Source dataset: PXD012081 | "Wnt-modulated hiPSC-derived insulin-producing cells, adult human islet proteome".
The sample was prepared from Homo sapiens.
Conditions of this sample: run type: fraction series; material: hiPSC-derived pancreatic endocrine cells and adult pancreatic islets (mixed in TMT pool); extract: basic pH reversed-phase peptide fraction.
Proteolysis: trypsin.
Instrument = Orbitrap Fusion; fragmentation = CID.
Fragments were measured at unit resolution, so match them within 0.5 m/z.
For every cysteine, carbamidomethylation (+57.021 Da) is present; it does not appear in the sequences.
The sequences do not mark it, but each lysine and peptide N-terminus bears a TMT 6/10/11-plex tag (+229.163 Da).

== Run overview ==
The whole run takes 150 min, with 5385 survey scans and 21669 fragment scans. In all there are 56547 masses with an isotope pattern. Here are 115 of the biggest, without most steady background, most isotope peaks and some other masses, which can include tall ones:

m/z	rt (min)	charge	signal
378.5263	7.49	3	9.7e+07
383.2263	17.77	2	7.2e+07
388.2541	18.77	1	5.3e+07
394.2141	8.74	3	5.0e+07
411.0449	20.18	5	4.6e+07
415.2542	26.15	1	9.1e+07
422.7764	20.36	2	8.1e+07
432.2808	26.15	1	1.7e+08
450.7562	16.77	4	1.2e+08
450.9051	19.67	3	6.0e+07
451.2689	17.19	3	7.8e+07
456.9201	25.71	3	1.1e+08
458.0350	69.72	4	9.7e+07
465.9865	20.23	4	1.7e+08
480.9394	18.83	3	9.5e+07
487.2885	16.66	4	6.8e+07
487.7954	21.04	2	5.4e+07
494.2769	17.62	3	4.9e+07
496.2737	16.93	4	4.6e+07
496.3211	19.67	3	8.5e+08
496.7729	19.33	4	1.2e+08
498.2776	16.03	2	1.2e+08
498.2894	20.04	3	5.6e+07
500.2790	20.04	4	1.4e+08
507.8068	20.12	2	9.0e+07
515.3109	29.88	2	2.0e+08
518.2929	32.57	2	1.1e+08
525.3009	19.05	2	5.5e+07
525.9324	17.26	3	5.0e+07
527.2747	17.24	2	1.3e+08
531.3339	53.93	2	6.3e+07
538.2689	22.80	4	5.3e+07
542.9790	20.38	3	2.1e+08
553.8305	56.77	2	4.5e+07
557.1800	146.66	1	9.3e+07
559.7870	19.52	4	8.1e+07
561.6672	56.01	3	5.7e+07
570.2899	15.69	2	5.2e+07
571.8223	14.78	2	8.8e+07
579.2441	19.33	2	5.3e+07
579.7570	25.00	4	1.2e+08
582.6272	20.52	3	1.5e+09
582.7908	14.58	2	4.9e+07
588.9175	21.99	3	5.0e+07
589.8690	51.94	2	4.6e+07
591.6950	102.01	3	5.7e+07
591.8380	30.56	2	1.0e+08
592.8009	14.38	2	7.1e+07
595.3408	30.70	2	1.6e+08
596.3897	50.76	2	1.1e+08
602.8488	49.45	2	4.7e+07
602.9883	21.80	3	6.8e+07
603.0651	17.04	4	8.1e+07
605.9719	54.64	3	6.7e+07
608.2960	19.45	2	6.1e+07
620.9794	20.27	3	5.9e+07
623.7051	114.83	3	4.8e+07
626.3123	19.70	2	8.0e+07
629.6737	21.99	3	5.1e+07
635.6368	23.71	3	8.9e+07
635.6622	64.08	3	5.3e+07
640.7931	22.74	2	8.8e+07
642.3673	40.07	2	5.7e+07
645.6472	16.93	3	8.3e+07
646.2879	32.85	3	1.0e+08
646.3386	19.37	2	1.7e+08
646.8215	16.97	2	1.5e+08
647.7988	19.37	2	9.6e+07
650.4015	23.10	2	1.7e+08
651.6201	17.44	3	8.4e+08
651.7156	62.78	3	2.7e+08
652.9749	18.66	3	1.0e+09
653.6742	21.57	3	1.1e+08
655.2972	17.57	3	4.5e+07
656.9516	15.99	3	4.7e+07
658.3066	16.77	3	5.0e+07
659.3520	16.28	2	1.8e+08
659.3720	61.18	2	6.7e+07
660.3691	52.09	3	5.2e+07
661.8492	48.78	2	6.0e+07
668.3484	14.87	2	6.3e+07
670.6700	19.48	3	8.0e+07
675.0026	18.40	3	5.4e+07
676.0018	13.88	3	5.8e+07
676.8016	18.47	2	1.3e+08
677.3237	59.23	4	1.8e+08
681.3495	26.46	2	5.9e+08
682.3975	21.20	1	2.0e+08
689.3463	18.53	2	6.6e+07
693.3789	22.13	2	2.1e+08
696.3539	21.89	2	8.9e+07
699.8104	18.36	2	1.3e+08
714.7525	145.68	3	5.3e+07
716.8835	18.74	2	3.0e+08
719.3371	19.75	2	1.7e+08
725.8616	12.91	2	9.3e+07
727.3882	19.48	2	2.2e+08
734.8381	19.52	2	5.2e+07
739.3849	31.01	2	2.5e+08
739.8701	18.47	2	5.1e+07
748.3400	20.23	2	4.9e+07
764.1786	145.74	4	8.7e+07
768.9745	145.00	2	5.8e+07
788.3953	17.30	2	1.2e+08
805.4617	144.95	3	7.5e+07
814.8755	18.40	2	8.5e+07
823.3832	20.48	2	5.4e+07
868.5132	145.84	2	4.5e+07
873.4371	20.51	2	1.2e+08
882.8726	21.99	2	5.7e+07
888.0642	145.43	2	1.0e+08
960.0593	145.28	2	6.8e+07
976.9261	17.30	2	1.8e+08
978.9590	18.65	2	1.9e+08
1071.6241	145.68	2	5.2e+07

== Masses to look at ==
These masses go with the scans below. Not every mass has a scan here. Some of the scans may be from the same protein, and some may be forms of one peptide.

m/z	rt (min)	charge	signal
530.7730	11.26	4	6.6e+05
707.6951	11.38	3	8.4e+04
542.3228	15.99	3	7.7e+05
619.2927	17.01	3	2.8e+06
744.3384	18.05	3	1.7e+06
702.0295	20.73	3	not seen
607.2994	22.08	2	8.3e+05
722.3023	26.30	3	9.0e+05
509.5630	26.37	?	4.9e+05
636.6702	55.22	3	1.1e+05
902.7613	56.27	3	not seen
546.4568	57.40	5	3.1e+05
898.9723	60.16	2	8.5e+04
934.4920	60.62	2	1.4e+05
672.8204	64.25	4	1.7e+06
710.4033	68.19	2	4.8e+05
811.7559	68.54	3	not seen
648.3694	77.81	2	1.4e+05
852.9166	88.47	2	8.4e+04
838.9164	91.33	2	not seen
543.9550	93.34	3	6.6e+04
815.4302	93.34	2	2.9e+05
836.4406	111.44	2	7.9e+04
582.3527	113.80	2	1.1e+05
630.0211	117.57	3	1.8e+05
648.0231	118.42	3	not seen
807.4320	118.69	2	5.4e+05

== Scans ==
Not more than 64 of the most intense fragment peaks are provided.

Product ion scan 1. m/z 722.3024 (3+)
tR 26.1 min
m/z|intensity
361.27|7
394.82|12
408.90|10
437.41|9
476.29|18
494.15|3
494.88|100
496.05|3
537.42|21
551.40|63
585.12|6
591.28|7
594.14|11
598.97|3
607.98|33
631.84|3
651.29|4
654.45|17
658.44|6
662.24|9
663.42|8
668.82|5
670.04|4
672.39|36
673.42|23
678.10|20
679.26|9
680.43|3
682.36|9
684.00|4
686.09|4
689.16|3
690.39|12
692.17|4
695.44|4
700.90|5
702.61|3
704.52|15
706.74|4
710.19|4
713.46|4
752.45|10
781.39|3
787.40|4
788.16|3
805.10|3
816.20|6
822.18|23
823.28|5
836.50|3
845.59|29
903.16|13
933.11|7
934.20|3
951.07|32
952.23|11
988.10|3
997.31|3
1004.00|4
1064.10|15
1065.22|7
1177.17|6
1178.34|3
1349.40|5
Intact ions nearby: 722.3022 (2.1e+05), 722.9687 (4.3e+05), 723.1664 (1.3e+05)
Peak assignments: [(361.27, "y3"), (591.28, "y5"), (662.24, "y6"), (822.18, "y7"), (951.07, "y8"), (1349.40, "y12"), (816.20, "b4"), (408.90, "b4^2"), (437.41, "b5^2"), (494.88, "b6^2"), (551.40, "b7^2"), (607.98, "b8^2"), (672.39, "b9^2"), (752.45, "b10^2"), (845.59, "b12^2"), (903.16, "b13^2"), (654.45, "b14^3"), (678.10, "b15^3"), (651.29, "a3"), (476.29, "y4 or y8^2"), (823.28, "y7 M+1"), (952.23, "y8 M+1")]
Shortlist:
#1 ECCHGDLLECADDRAD [0.99]
From: Albumin (ALB, P02768)

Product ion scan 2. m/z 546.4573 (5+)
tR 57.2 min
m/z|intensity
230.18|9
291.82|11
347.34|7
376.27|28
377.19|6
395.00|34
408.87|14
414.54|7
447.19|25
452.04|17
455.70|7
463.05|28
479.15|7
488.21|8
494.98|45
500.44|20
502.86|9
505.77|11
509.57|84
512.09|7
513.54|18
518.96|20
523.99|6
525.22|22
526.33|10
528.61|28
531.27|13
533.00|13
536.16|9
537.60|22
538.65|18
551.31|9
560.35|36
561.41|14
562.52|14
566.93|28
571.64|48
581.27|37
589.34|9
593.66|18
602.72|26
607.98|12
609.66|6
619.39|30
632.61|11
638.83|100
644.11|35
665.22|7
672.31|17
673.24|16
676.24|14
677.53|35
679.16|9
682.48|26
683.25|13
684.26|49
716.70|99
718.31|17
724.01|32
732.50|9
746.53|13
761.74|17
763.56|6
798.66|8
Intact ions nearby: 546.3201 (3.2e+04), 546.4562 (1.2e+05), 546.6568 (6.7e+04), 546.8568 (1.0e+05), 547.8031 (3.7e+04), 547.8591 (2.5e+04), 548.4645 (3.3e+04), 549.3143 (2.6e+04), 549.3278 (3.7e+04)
Compared with scan 1, this peptide measures about 563.36 Da heavier. Shared peaks include that scan's b4^2, b6^2, b7^2 and b8^2.
Peak assignments: [(376.27, "y1"), (447.19, "y2"), (560.35, "y3"), (746.53, "y5"), (566.93, "y8^2"), (682.48, "y10^2"), (581.27, "y13^3"), (619.39, "y14^3"), (684.26, "y16^3"), (679.16, "b3"), (408.87, "b4^2"), (494.98, "b6^2"), (551.31, "b7^2"), (607.98, "b8^2"), (763.56, "b10^2"), (798.66, "b11^2"), (377.19, "y1 M+1"), (561.41, "y3 M+1")]
Shortlist:
#1 ECCHGDLLECADDRADLAK with a sodium ion in place of a proton (+21.982 Da); the site is not settled [0.90]
From: Albumin (ALB, P02768)

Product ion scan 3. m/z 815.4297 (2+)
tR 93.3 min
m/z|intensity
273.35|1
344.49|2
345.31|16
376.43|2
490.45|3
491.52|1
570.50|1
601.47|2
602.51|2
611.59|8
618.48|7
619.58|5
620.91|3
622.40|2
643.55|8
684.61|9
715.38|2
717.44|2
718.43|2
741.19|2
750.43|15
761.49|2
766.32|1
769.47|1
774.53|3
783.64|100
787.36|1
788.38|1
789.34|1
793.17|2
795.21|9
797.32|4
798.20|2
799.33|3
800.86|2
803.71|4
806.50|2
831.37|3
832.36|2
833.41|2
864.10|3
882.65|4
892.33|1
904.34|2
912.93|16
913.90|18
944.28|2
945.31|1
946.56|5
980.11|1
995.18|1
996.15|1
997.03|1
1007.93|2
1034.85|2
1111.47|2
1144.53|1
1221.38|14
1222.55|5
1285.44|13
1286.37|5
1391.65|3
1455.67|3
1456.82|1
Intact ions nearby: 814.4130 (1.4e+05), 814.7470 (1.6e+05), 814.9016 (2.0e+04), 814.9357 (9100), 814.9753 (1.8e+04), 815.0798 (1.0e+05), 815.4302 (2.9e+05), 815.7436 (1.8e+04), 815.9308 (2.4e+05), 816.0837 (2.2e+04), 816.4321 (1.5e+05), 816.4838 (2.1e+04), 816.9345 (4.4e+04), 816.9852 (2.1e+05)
Peak assignments: [(684.61, "y6"), (797.32, "y7"), (1285.44, "y11"), (643.55, "y11^2"), (345.31, "b1"), (946.56, "b6"), (1455.67, "b11"), (806.50, "precursor-H2O^2"), (798.20, "y7 M+1"), (1286.37, "y11 M+1"), (1456.82, "b11 M+1")]
Shortlist:
#1 DPPM(+15.99)FIPTPVDR [0.90]
From: Nuclear pore complex protein Nup205 (NUP205, Q92621)

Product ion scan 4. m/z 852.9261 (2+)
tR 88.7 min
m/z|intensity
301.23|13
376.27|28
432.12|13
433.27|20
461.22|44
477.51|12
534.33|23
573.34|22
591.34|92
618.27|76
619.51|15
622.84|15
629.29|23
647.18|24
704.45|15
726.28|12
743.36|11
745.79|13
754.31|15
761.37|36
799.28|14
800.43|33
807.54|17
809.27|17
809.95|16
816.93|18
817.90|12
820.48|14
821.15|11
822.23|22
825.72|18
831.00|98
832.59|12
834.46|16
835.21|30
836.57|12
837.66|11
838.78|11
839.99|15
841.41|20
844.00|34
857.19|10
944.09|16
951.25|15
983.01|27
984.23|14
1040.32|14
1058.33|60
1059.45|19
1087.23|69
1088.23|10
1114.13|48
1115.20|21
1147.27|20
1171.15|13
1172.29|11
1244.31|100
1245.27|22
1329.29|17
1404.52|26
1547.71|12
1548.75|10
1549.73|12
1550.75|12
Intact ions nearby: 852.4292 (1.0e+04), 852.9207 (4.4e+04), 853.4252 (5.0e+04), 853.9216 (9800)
Peak assignments: [(618.27, "y5"), (951.25, "y8"), (1147.27, "y10"), (1244.31, "y11"), (622.84, "y11^2"), (1404.52, "y12"), (301.23, "b1"), (461.22, "b2"), (754.31, "b5"), (841.41, "b6"), (1087.23, "b8"), (433.27, "a2"), (726.28, "a5"), (844.00, "precursor-H2O^2"), (1088.23, "b8 M+1"), (1245.27, "y11 M+1")]
Shortlist:
#1 ACPPVSMDVCALR [0.99]
From: BLOC-2 complex member HPS3 (HPS3, Q969F9)

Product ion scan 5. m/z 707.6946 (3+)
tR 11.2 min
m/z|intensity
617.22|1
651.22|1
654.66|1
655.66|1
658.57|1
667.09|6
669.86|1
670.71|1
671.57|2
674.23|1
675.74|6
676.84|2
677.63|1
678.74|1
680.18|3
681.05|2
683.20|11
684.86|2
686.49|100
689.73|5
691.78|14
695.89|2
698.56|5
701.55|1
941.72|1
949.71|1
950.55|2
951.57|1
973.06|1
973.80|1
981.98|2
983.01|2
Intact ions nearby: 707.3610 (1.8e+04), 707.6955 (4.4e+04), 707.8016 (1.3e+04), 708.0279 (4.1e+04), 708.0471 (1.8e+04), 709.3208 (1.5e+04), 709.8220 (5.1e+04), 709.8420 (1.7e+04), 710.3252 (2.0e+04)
Peak assignments: no ion series assigned
Shortlist:
#1 TEEEKM(+15.99)EHSVAAER picked at isotope +1 [0.40]
#2 something else [0.60]
From: Acyl-coenzyme A thioesterase 11 (ACOT11, Q8WXI4), if the peptide is right

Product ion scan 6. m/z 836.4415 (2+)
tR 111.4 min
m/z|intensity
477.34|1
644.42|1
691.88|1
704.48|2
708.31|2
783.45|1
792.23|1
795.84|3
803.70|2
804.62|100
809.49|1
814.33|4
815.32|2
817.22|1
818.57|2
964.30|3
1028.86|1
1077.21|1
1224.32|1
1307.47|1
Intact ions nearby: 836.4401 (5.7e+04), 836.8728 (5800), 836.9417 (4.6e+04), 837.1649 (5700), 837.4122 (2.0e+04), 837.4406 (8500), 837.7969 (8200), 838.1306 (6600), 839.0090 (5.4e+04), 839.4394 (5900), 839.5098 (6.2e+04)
Peak assignments: [(964.30, "y9")]
Shortlist:
#1 AM(+15.99)FIFLSNAGAER [0.90]
From: Torsin-1A (TOR1A, O14656)

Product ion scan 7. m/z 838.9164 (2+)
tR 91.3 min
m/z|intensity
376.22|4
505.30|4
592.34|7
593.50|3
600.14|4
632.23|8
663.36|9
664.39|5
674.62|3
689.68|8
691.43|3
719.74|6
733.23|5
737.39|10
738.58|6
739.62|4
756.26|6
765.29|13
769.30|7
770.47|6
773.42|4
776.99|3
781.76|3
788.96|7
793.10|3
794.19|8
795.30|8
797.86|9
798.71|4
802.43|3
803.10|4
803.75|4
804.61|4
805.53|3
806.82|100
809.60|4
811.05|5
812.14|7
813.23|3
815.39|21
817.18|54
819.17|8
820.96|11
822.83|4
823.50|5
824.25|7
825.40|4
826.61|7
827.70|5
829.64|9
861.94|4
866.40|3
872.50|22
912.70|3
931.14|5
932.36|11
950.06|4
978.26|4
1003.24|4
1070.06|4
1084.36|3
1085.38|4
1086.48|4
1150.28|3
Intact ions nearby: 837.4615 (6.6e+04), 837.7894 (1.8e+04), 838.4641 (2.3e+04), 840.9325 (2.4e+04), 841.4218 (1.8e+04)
Peak assignments: [(376.22, "y1"), (765.29, "b4"), (737.39, "a4"), (829.64, "precursor-H2O^2")]
Shortlist:
#1 M(+15.99)RMTMEEM(+15.99)K [0.45]
#2 M(+15.99)RMTM(+15.99)EEMK [0.15]
#3 MRM(+15.99)TMEEM(+15.99)K [0.10]
#4 M(+15.99)RM(+15.99)TMEEMK [0.05]
#5 something else [0.25]
The site of the modification is ambiguous.
From: Programmed cell death protein 10 (PDCD10, Q9BUL8)

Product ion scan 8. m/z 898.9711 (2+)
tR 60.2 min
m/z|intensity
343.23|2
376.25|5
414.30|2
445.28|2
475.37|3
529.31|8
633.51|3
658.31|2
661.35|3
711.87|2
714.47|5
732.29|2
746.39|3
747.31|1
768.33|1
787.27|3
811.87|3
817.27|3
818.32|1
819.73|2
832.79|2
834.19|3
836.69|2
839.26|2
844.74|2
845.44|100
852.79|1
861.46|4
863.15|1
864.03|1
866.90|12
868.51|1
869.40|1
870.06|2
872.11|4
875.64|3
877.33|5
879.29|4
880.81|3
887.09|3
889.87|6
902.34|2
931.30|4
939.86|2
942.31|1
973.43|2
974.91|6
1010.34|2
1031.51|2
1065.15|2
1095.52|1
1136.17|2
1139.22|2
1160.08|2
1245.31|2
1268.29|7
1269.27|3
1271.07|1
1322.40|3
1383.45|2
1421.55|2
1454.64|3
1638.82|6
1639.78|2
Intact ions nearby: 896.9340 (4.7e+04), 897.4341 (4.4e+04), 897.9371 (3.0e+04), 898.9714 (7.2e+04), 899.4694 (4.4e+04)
Peak assignments: [(376.25, "y1"), (475.37, "y2"), (661.35, "y4"), (732.29, "y5"), (1454.64, "y11"), (343.23, "b1"), (414.30, "b2"), (529.31, "b3"), (658.31, "b4"), (787.27, "b5"), (1421.55, "b11"), (714.47, "y5-H2O")]
Shortlist:
#1 IADEEDYAGEVK [0.99]
From: Protein disulfide-isomerase A4 (PDIA4, P13667)

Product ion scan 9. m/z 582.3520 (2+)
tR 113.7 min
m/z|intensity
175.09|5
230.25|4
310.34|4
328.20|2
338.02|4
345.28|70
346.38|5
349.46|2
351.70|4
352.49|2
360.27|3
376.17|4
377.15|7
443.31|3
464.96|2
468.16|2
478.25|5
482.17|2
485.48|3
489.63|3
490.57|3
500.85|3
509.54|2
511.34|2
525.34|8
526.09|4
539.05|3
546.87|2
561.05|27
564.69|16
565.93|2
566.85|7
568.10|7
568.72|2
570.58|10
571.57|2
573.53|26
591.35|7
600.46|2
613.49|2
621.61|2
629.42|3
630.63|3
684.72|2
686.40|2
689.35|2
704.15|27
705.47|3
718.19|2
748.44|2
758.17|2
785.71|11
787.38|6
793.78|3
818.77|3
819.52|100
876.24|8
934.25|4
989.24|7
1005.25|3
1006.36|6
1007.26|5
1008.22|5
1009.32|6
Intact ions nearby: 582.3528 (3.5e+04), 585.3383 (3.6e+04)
Peak assignments: [(175.09, "y1"), (345.28, "y3"), (787.38, "y7"), (377.15, "b1"), (478.25, "b2"), (591.35, "b3"), (704.15, "b4"), (819.52, "b5"), (876.24, "b6"), (328.20, "y3-NH3")]
Shortlist:
#1 FTLIDGIR [0.99]
From: Protein FAM83D (FAM83D, Q9H4H8)

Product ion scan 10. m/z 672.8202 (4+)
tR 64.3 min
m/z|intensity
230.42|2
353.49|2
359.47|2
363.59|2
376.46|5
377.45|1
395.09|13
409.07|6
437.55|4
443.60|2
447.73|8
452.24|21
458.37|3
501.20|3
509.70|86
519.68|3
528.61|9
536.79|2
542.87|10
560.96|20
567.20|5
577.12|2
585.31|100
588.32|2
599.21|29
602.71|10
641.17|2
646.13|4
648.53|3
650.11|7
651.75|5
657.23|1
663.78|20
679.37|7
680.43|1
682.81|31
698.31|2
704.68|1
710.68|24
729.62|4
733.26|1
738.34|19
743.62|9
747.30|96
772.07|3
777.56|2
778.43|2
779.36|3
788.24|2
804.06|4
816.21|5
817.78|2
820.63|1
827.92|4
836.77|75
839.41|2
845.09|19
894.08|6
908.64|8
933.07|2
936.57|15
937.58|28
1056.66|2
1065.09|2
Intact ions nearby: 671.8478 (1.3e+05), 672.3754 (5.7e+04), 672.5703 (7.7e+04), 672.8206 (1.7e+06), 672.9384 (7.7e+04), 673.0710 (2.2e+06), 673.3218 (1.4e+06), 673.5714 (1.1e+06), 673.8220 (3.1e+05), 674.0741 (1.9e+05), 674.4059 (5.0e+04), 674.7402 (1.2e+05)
Compared with scan 2, this peptide measures about 40.00 Da lighter. Shared peaks include scan 2's b3, y1 and y10^2. Moved by the same mass, divided by the ion's charge: that scan's b10^2 to 743.62.
Peak assignments: [(376.46, "y1"), (452.24, "y6^2"), (509.70, "y7^2"), (602.71, "y9^2"), (682.81, "y10^2"), (747.30, "y11^2"), (908.64, "y14^2"), (679.37, "b3"), (816.21, "b4"), (599.21, "b8^2"), (663.78, "b9^2"), (743.62, "b10^2"), (836.77, "b12^2"), (894.08, "b13^2"), (1065.09, "b16^2"), (710.68, "b16^3"), (501.20, "b2-H2O"), (738.34, "y11-NH3^2 or y11-H2O^2"), (377.45, "y1 M+1"), (680.43, "b3 M+1")]
Shortlist:
#1 ECCHGD(-18.01)LLECADDRADLAK [0.80]
#2 ECCHGDLLE(-18.01)CADDRADLAK [0.05]
#3 something else [0.15]
The site of the modification is ambiguous.
From: Albumin (ALB, P02768)

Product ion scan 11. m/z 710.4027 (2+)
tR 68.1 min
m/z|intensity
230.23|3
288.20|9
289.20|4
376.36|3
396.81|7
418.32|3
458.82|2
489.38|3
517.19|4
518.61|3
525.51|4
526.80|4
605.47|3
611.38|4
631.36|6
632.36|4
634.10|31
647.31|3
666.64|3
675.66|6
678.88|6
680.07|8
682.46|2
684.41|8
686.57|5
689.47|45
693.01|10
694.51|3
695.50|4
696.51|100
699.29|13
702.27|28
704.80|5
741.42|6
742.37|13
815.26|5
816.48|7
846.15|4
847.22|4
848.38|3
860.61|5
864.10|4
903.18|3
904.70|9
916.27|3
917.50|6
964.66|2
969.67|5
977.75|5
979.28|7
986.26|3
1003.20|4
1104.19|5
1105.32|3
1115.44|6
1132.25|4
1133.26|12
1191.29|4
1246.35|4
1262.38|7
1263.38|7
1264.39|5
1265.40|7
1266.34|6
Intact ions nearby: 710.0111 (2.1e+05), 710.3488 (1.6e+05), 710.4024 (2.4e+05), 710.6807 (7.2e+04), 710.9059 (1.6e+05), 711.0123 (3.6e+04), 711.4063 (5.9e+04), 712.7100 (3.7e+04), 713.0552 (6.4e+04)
Peak assignments: [(288.20, "y2"), (418.32, "b2"), (517.19, "b3"), (631.36, "b4"), (702.27, "b5"), (684.41, "b5-H2O"), (489.38, "a3")]
Shortlist:
#1 STVNALTSELR [0.90]
From: Rootletin (CROCC, Q5TZA2)

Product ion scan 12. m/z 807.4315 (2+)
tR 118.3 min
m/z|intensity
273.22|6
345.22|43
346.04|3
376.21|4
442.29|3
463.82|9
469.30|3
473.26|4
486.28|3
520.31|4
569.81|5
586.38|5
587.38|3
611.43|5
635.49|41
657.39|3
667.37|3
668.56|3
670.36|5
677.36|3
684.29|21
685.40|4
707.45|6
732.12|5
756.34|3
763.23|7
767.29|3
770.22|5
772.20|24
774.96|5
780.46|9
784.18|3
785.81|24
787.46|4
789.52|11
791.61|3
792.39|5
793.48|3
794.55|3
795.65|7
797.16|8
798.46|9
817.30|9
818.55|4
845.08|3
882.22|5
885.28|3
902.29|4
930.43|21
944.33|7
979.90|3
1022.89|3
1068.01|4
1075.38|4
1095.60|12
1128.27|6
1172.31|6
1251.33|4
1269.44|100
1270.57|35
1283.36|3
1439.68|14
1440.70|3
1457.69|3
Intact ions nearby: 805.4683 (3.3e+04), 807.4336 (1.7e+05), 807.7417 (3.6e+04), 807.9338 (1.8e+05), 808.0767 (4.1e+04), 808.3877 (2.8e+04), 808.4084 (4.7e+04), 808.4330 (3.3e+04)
Against scan 3, the neutral mass is about 16.00 Da lighter. The peaks in common include scan 3's b1 and y6. Shifted by that mass, divided by the ion's charge: that scan's b6 to 930.43, b11 to 1439.68, y11 to 1269.44, y11^2 to 635.49.
Peak assignments: [(486.28, "y4"), (684.29, "y6"), (944.33, "y8"), (1075.38, "y9"), (1269.44, "y11"), (635.49, "y11^2"), (345.22, "b1"), (442.29, "b2"), (670.36, "b4"), (817.30, "b5"), (930.43, "b6"), (1128.27, "b8"), (1439.68, "b11"), (780.46, "y7-NH3"), (463.82, "y8-H2O^2"), (789.52, "a5"), (798.46, "precursor-H2O^2"), (685.40, "y6 M+1"), (1270.57, "y11 M+1"), (1440.70, "b11 M+1")]
Shortlist:
#1 DPPMFIPTPVDR [0.99]
From: Nuclear pore complex protein Nup205 (NUP205, Q92621)

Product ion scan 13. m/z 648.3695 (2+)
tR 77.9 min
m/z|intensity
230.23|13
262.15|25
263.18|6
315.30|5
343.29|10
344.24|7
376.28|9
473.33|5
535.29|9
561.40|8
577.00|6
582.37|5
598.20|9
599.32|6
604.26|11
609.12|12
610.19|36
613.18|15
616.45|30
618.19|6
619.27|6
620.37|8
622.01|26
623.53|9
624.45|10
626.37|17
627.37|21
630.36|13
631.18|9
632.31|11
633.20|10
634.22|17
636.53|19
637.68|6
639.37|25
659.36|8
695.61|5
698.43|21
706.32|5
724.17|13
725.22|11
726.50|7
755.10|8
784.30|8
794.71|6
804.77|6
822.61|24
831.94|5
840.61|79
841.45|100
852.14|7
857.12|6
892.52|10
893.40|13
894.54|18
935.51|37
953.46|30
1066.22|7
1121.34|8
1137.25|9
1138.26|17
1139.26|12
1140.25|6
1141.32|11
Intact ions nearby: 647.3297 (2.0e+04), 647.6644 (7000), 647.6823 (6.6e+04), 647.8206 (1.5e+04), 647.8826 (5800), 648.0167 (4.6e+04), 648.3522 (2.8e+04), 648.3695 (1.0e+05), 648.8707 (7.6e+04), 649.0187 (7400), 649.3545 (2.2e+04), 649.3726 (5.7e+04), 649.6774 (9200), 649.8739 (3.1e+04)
Peak assignments: [(953.46, "y7"), (343.29, "b1"), (659.36, "b4"), (822.61, "b5"), (935.51, "b6"), (619.27, "y4-H2O"), (620.37, "y4-NH3"), (315.30, "a1"), (639.37, "precursor-H2O^2")]
Shortlist:
#1 LTSQYIWR [0.90]
From: BLOC-2 complex member HPS3 (HPS3, Q969F9)

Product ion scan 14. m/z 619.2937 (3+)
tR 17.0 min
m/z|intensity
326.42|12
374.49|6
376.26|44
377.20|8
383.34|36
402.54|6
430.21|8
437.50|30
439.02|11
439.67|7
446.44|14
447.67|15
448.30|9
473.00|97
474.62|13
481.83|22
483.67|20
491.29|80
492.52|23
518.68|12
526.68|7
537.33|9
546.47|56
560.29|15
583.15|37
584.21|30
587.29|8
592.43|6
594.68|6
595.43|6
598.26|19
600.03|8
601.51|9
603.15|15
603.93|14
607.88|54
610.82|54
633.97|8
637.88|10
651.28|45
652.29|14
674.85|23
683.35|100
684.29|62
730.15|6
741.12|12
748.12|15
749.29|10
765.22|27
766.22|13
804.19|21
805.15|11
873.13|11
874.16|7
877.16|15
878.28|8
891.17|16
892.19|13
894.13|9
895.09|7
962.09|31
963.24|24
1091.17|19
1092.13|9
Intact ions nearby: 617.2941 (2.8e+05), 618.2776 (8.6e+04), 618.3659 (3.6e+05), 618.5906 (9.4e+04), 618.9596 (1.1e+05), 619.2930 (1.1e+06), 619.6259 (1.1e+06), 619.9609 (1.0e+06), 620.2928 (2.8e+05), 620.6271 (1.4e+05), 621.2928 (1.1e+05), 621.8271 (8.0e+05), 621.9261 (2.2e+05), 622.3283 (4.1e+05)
Peak assignments: [(376.26, "y1"), (491.29, "y2"), (651.28, "y3"), (765.22, "y4"), (383.34, "y4^2"), (894.13, "y5"), (447.67, "y5^2"), (526.68, "y7^2"), (560.29, "b3"), (804.19, "b5"), (402.54, "b5^2"), (891.17, "b6"), (446.44, "b6^2"), (962.09, "b7"), (481.83, "b7^2"), (1091.17, "b8"), (546.47, "b8^2"), (603.15, "b9^2"), (683.35, "b10^2"), (741.12, "b11^2"), (748.12, "y4-NH3"), (877.16, "y5-NH3"), (377.20, "y1 M+1"), (652.29, "y3 M+1"), (766.22, "y4 M+1"), (805.15, "b5 M+1"), (878.28, "y5-NH3 M+1"), (963.24, "b7 M+1"), (1092.13, "b8 M+1")]
Shortlist:
#1 CVADESAENCDK [0.99]
From: Albumin (ALB, P02768)

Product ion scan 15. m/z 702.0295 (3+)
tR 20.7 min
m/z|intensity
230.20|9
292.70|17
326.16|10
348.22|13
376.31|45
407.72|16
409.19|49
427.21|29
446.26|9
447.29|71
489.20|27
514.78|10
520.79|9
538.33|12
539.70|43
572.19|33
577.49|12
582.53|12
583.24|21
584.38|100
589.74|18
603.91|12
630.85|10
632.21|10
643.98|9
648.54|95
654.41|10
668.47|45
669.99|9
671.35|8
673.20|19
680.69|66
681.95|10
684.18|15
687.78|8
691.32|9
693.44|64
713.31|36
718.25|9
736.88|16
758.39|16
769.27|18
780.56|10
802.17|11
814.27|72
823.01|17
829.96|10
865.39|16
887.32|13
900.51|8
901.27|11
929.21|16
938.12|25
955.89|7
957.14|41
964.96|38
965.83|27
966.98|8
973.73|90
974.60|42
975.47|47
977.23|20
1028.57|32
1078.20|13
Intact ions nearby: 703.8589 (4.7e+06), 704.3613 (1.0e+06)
Peak assignments: [(446.26, "y4"), (632.21, "y6"), (769.27, "y7"), (758.39, "y11^2"), (823.01, "y12^2"), (887.32, "y13^2"), (718.25, "b4"), (538.33, "b5^2"), (603.91, "b6^2"), (668.47, "b7^2"), (736.88, "b8^2"), (780.56, "b9^2"), (520.79, "b9^3"), (829.96, "b10^2"), (865.39, "b11^2"), (577.49, "b11^3"), (901.27, "b12^2")]
Shortlist:
#1 TEEEKMEHSVAAER [0.99]
From: Acyl-coenzyme A thioesterase 11 (ACOT11, Q8WXI4)

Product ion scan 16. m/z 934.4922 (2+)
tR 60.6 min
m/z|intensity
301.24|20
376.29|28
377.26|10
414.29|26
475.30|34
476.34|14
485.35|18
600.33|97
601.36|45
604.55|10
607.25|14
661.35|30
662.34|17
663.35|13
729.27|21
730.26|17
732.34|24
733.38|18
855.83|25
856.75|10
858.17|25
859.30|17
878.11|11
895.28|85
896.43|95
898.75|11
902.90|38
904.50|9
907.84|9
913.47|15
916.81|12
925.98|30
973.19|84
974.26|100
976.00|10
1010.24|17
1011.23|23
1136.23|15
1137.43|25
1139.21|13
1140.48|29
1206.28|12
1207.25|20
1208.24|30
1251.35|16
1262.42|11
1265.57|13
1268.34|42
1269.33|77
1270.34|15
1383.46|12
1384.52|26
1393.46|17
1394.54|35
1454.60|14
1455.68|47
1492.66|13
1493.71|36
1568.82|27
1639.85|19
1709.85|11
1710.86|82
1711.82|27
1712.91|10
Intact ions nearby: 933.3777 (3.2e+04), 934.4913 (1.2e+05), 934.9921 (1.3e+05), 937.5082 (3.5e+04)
Against scan 8, the neutral mass is about 71.04 Da heavier. The peaks in common include scan 8's y1, y2, y4, y5 and y11. Shifted by that mass: scan 8's b1 to 414.29 (b2 here), b2 to 485.35 (b3 here), b3 to 600.33 (b4 here), b4 to 729.27 (b5 here), b11 to 1492.66 (b12 here).
Peak assignments: [(376.29, "y1"), (475.30, "y2"), (604.55, "y3"), (661.35, "y4"), (732.34, "y5"), (895.28, "y6"), (1268.34, "y9"), (1383.46, "y10"), (1454.60, "y11"), (301.24, "b1"), (414.29, "b2"), (485.35, "b3"), (600.33, "b4"), (729.27, "b5"), (973.19, "b7"), (1393.46, "b11"), (1492.66, "b12"), (377.26, "y1 M+1"), (476.34, "y2 M+1"), (601.36, "b4 M+1")]
Shortlist:
#1 AIADEEDYAGEVK [0.99]
From: Protein disulfide-isomerase A4 (PDIA4, P13667)

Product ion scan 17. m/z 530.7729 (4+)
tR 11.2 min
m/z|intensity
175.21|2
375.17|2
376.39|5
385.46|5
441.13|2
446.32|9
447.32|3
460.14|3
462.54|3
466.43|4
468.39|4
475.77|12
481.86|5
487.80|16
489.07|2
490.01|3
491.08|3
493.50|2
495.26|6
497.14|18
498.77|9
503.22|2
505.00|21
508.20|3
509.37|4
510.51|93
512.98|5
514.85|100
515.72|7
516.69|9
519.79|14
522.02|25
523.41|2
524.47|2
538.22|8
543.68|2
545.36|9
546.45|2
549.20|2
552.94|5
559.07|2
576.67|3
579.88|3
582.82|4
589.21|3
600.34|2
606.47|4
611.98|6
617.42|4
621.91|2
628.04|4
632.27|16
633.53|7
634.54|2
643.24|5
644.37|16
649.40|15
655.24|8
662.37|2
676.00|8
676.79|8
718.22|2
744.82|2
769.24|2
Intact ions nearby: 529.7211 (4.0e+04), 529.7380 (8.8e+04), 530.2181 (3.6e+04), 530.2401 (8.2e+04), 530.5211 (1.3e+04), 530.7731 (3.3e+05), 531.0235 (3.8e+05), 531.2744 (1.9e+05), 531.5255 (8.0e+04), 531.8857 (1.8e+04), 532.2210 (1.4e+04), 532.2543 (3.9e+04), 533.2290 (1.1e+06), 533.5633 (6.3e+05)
Compared with scan 15, this peptide measures about 16.00 Da heavier. Recurring here: that scan's y4 and y6. Moved by the same mass, divided by the ion's charge: scan 15's b7^2 to 676.79.
Peak assignments: [(175.21, "y1"), (375.17, "y3"), (446.32, "y4"), (545.36, "y5"), (632.27, "y6"), (385.46, "y7^2"), (589.21, "b3"), (676.79, "b7^2"), (497.14, "b8^3"), (649.40, "b13^3"), (447.32, "y4 M+1"), (546.45, "y5 M+1")]
Shortlist:
#1 TEEEKM(+15.99)EHSVAAER [0.99]
From: Acyl-coenzyme A thioesterase 11 (ACOT11, Q8WXI4)

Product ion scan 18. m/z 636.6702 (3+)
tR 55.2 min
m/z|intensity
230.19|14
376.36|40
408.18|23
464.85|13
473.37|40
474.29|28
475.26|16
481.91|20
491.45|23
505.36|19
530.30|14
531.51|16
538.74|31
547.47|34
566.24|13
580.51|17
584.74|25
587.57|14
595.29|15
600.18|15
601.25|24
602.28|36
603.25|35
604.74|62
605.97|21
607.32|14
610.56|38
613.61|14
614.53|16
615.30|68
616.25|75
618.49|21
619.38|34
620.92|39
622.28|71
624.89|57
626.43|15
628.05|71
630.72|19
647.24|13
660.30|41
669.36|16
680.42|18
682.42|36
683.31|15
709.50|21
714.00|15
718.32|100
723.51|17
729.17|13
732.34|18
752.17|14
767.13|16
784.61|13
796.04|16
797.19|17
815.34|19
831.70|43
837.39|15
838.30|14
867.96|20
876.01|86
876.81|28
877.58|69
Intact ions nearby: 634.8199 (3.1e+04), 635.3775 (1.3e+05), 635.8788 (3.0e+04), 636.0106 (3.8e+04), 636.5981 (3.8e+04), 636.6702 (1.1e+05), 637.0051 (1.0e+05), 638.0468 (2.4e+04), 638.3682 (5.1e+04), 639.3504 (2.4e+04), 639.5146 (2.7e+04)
Peak assignments: [(376.36, "y1"), (491.45, "y2"), (647.24, "y4"), (718.32, "y5"), (815.34, "y6"), (408.18, "y6^2"), (481.91, "y7^2"), (531.51, "y8^2"), (547.47, "b7^2"), (660.30, "b10^2"), (709.50, "b11^2"), (622.28, "b9-H2O^2")]
Shortlist:
#1 ELCQSVM(+15.99)PAGVDK [0.99]
From: Nuclear pore complex protein Nup205 (NUP205, Q92621)

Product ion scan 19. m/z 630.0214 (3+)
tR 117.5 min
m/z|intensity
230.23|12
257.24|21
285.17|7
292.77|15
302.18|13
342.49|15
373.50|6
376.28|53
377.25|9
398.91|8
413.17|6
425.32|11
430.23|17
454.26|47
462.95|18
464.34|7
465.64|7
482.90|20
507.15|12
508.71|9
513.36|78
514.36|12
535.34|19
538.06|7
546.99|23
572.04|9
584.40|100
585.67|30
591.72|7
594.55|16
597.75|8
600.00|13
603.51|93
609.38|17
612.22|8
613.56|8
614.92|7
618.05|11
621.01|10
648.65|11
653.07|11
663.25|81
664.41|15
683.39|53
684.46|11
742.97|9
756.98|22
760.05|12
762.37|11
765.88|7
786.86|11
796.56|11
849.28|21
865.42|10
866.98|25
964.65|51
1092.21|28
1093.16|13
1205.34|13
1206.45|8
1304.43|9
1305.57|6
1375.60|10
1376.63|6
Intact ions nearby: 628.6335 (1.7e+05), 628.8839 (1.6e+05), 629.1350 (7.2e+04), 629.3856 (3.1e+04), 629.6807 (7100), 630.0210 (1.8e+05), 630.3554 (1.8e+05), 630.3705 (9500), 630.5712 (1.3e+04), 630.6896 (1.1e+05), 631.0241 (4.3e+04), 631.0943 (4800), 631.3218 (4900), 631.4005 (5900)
Peak assignments: [(376.28, "y1"), (513.36, "y2"), (257.24, "y2^2"), (584.40, "y3"), (292.77, "y3^2"), (683.39, "y4"), (342.49, "y4^2"), (796.56, "y5"), (398.91, "y5^2"), (462.95, "y6^2"), (613.56, "y8^2"), (786.86, "y11^2"), (464.34, "b2"), (535.34, "b3"), (663.25, "b4"), (849.28, "b5"), (964.65, "b6"), (482.90, "b6^2"), (546.99, "b7^2"), (603.51, "b8^2"), (653.07, "b9^2"), (1375.60, "b10"), (756.98, "b11^2"), (538.06, "b7-H2O^2"), (594.55, "b8-H2O^2"), (377.25, "y1 M+1"), (514.36, "y2 M+1"), (664.41, "b4 M+1"), (684.46, "y4 M+1"), (1376.63, "b10 M+1")]
Shortlist:
#1 SFAQWDQLVAHK [0.99]
From: DNA-binding protein REPIN1 (REPIN1, Q9BWE0)

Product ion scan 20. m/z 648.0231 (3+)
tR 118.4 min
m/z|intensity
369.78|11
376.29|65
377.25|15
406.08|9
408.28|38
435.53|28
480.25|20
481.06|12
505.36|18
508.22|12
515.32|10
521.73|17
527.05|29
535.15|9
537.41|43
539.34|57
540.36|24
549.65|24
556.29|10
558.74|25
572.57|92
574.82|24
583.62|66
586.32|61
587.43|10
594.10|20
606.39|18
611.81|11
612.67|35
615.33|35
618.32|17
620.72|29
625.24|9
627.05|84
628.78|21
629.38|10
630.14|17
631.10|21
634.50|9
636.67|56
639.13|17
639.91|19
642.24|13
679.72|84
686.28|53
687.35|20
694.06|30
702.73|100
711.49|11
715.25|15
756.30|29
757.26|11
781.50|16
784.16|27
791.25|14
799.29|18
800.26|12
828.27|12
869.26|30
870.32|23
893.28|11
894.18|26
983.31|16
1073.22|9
Peak assignments: [(376.29, "y1"), (539.34, "y2"), (686.28, "y3"), (799.29, "y4"), (537.41, "y6^2"), (594.10, "y7^2"), (756.30, "b6"), (435.53, "b7^2"), (572.57, "b9^2"), (628.78, "b10^2"), (702.73, "b11^2"), (625.24, "b5-H2O"), (377.25, "y1 M+1"), (540.36, "y2 M+1"), (687.35, "y3 M+1"), (757.26, "b6 M+1")]
Shortlist:
#1 AGSPTLLNCLM(+15.99)YK [0.99]
From: Dolichyl-diphosphooligosaccharide--protein glycosyltransferase subunit STT3B (STT3B, Q8TCJ2)

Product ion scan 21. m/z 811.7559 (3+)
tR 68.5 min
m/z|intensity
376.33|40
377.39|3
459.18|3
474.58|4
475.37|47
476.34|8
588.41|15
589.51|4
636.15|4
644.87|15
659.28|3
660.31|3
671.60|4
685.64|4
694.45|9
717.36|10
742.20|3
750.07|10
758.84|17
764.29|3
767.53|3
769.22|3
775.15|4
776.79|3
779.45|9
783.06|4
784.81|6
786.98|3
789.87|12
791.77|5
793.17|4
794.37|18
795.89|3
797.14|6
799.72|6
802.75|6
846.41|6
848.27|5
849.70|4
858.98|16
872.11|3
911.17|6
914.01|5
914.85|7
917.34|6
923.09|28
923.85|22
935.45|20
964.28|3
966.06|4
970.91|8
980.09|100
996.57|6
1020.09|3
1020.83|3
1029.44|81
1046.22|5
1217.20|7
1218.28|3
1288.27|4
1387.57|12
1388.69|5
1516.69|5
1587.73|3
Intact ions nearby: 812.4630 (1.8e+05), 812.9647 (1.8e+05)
Peak assignments: [(376.33, "y1"), (475.37, "y2"), (588.41, "y3"), (717.36, "y4"), (846.41, "y5"), (923.09, "y16^2"), (848.27, "b7"), (935.45, "b8"), (644.87, "b12^2"), (1387.57, "b13"), (694.45, "b13^2"), (1516.69, "b14"), (758.84, "b14^2"), (1587.73, "b15"), (794.37, "b15^2"), (858.98, "b16^2"), (980.09, "b18^2"), (1029.44, "b19^2"), (970.91, "b18-H2O^2"), (750.07, "y12^2 or b14-H2O^2"), (377.39, "y1 M+1"), (476.34, "y2 M+1"), (589.51, "y3 M+1"), (1388.69, "b13 M+1")]
Shortlist:
#1 NGTSGSDSPGQAVEAEEIVK [0.99]
From: CTD small phosphatase-like protein 2 (CTDSPL2, Q05D32)

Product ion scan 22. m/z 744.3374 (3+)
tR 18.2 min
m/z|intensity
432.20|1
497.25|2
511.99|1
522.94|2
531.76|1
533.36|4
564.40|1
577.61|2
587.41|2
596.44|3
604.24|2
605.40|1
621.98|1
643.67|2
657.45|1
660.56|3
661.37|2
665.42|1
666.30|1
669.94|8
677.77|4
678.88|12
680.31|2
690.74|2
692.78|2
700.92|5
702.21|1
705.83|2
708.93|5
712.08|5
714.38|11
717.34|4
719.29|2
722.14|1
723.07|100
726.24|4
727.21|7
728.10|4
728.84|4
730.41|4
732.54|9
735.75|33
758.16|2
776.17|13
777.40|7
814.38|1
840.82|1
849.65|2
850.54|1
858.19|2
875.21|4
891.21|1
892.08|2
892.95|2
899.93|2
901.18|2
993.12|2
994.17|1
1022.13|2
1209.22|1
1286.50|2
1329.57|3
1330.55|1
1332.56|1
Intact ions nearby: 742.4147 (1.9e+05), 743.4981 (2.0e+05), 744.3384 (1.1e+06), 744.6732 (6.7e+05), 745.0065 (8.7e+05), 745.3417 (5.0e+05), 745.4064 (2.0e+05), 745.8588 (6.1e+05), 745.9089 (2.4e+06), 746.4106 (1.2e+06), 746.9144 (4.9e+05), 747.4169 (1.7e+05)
Peak assignments: no ion series assigned
Shortlist: not identified

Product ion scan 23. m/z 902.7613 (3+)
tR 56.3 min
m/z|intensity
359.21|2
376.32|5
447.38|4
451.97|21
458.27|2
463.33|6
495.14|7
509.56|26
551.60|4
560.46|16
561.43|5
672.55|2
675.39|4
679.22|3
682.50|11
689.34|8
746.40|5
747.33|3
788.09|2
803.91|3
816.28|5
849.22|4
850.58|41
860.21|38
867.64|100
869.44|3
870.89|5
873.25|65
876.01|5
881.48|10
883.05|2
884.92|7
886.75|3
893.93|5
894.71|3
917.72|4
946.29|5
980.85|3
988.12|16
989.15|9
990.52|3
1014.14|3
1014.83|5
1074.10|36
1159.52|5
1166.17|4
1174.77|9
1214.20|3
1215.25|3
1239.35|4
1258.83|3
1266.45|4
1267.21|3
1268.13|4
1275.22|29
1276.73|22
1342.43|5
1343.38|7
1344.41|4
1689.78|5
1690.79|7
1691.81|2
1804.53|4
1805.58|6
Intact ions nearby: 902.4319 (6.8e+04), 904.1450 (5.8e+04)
Relative to scan 2, the neutral mass is about 21.99 Da lighter. Recurring here: that scan's b3, y1, y2, y3, y5 and y10^2.
Peak assignments: [(376.32, "y1"), (447.38, "y2"), (560.46, "y3"), (675.39, "y4"), (746.40, "y5"), (451.97, "y6^2"), (509.56, "y7^2"), (682.50, "y10^2"), (860.21, "y13^2"), (1174.77, "y18^2"), (679.22, "b3"), (816.28, "b4"), (873.25, "b5"), (988.12, "b6"), (1343.38, "b9"), (1804.53, "b13"), (980.85, "b14^2"), (1074.10, "b16^2"), (561.43, "y3 M+1"), (747.33, "y5 M+1"), (989.15, "b6 M+1"), (1344.41, "b9 M+1"), (1805.58, "b13 M+1")]
Shortlist:
#1 ECCHGDLLECADDRADLAK [0.99]
From: Albumin (ALB, P02768)

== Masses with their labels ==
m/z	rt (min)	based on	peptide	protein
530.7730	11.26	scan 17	TEEEKM(+15.99)EHSVAAER	ACOT11
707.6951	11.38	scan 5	TEEEKM(+15.99)EHSVAAER picked at isotope +1 (only a guess)	ACOT11, if the peptide is right
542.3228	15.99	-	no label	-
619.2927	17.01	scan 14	CVADESAENCDK	ALB
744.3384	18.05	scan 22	no label	-
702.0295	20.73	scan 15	TEEEKMEHSVAAER	ACOT11
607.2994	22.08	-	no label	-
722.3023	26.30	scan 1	ECCHGDLLECADDRAD	ALB
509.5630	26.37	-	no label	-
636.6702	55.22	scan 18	ELCQSVM(+15.99)PAGVDK	NUP205
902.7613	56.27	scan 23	ECCHGDLLECADDRADLAK	ALB
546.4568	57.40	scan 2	ECCHGDLLECADDRADLAK with a sodium ion in place of a proton (+21.982 Da) (unlocalised)	ALB
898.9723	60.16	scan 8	IADEEDYAGEVK	PDIA4
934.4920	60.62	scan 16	AIADEEDYAGEVK	PDIA4
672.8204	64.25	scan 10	ECCHGD(-18.01)LLECADDRADLAK (site uncertain)	ALB
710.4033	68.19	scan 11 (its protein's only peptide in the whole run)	STVNALTSELR	CROCC (rests on one peptide)
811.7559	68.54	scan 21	NGTSGSDSPGQAVEAEEIVK	CTDSPL2
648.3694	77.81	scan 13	LTSQYIWR	HPS3
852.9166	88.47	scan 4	ACPPVSMDVCALR	HPS3
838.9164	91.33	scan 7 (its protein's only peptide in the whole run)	M(+15.99)RMTMEEM(+15.99)K (site uncertain)	PDCD10 (rests on one peptide)
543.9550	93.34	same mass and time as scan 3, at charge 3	DPPM(+15.99)FIPTPVDR	NUP205
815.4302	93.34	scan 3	DPPM(+15.99)FIPTPVDR	NUP205
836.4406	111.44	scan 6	AM(+15.99)FIFLSNAGAER	TOR1A
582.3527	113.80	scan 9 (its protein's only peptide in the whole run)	FTLIDGIR	FAM83D (rests on one peptide)
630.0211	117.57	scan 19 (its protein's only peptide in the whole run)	SFAQWDQLVAHK	REPIN1 (rests on one peptide)
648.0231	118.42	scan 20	AGSPTLLNCLM(+15.99)YK	STT3B
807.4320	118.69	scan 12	DPPMFIPTPVDR	NUP205

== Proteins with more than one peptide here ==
- Scans 1, 2, 10, 14 and 23: 3 peptides of Albumin (ALB, P02768). These scans cover residues 77-88 and 268-286 of its 609 residues.
- Scans 3, 12 and 18: 2 peptides of Nuclear pore complex protein Nup205 (NUP205, Q92621). These scans cover residues 1604-1615 and 1853-1865 of its 2012 residues.
- Scans 4 and 13: 2 peptides of BLOC-2 complex member HPS3 (HPS3, Q969F9). These scans cover residues 416-428 and 802-809 of its 1004 residues.
- Scans 8 and 16: 2 peptides of Protein disulfide-isomerase A4 (PDIA4, P13667). These scans cover residues 451-463 of its 645 residues.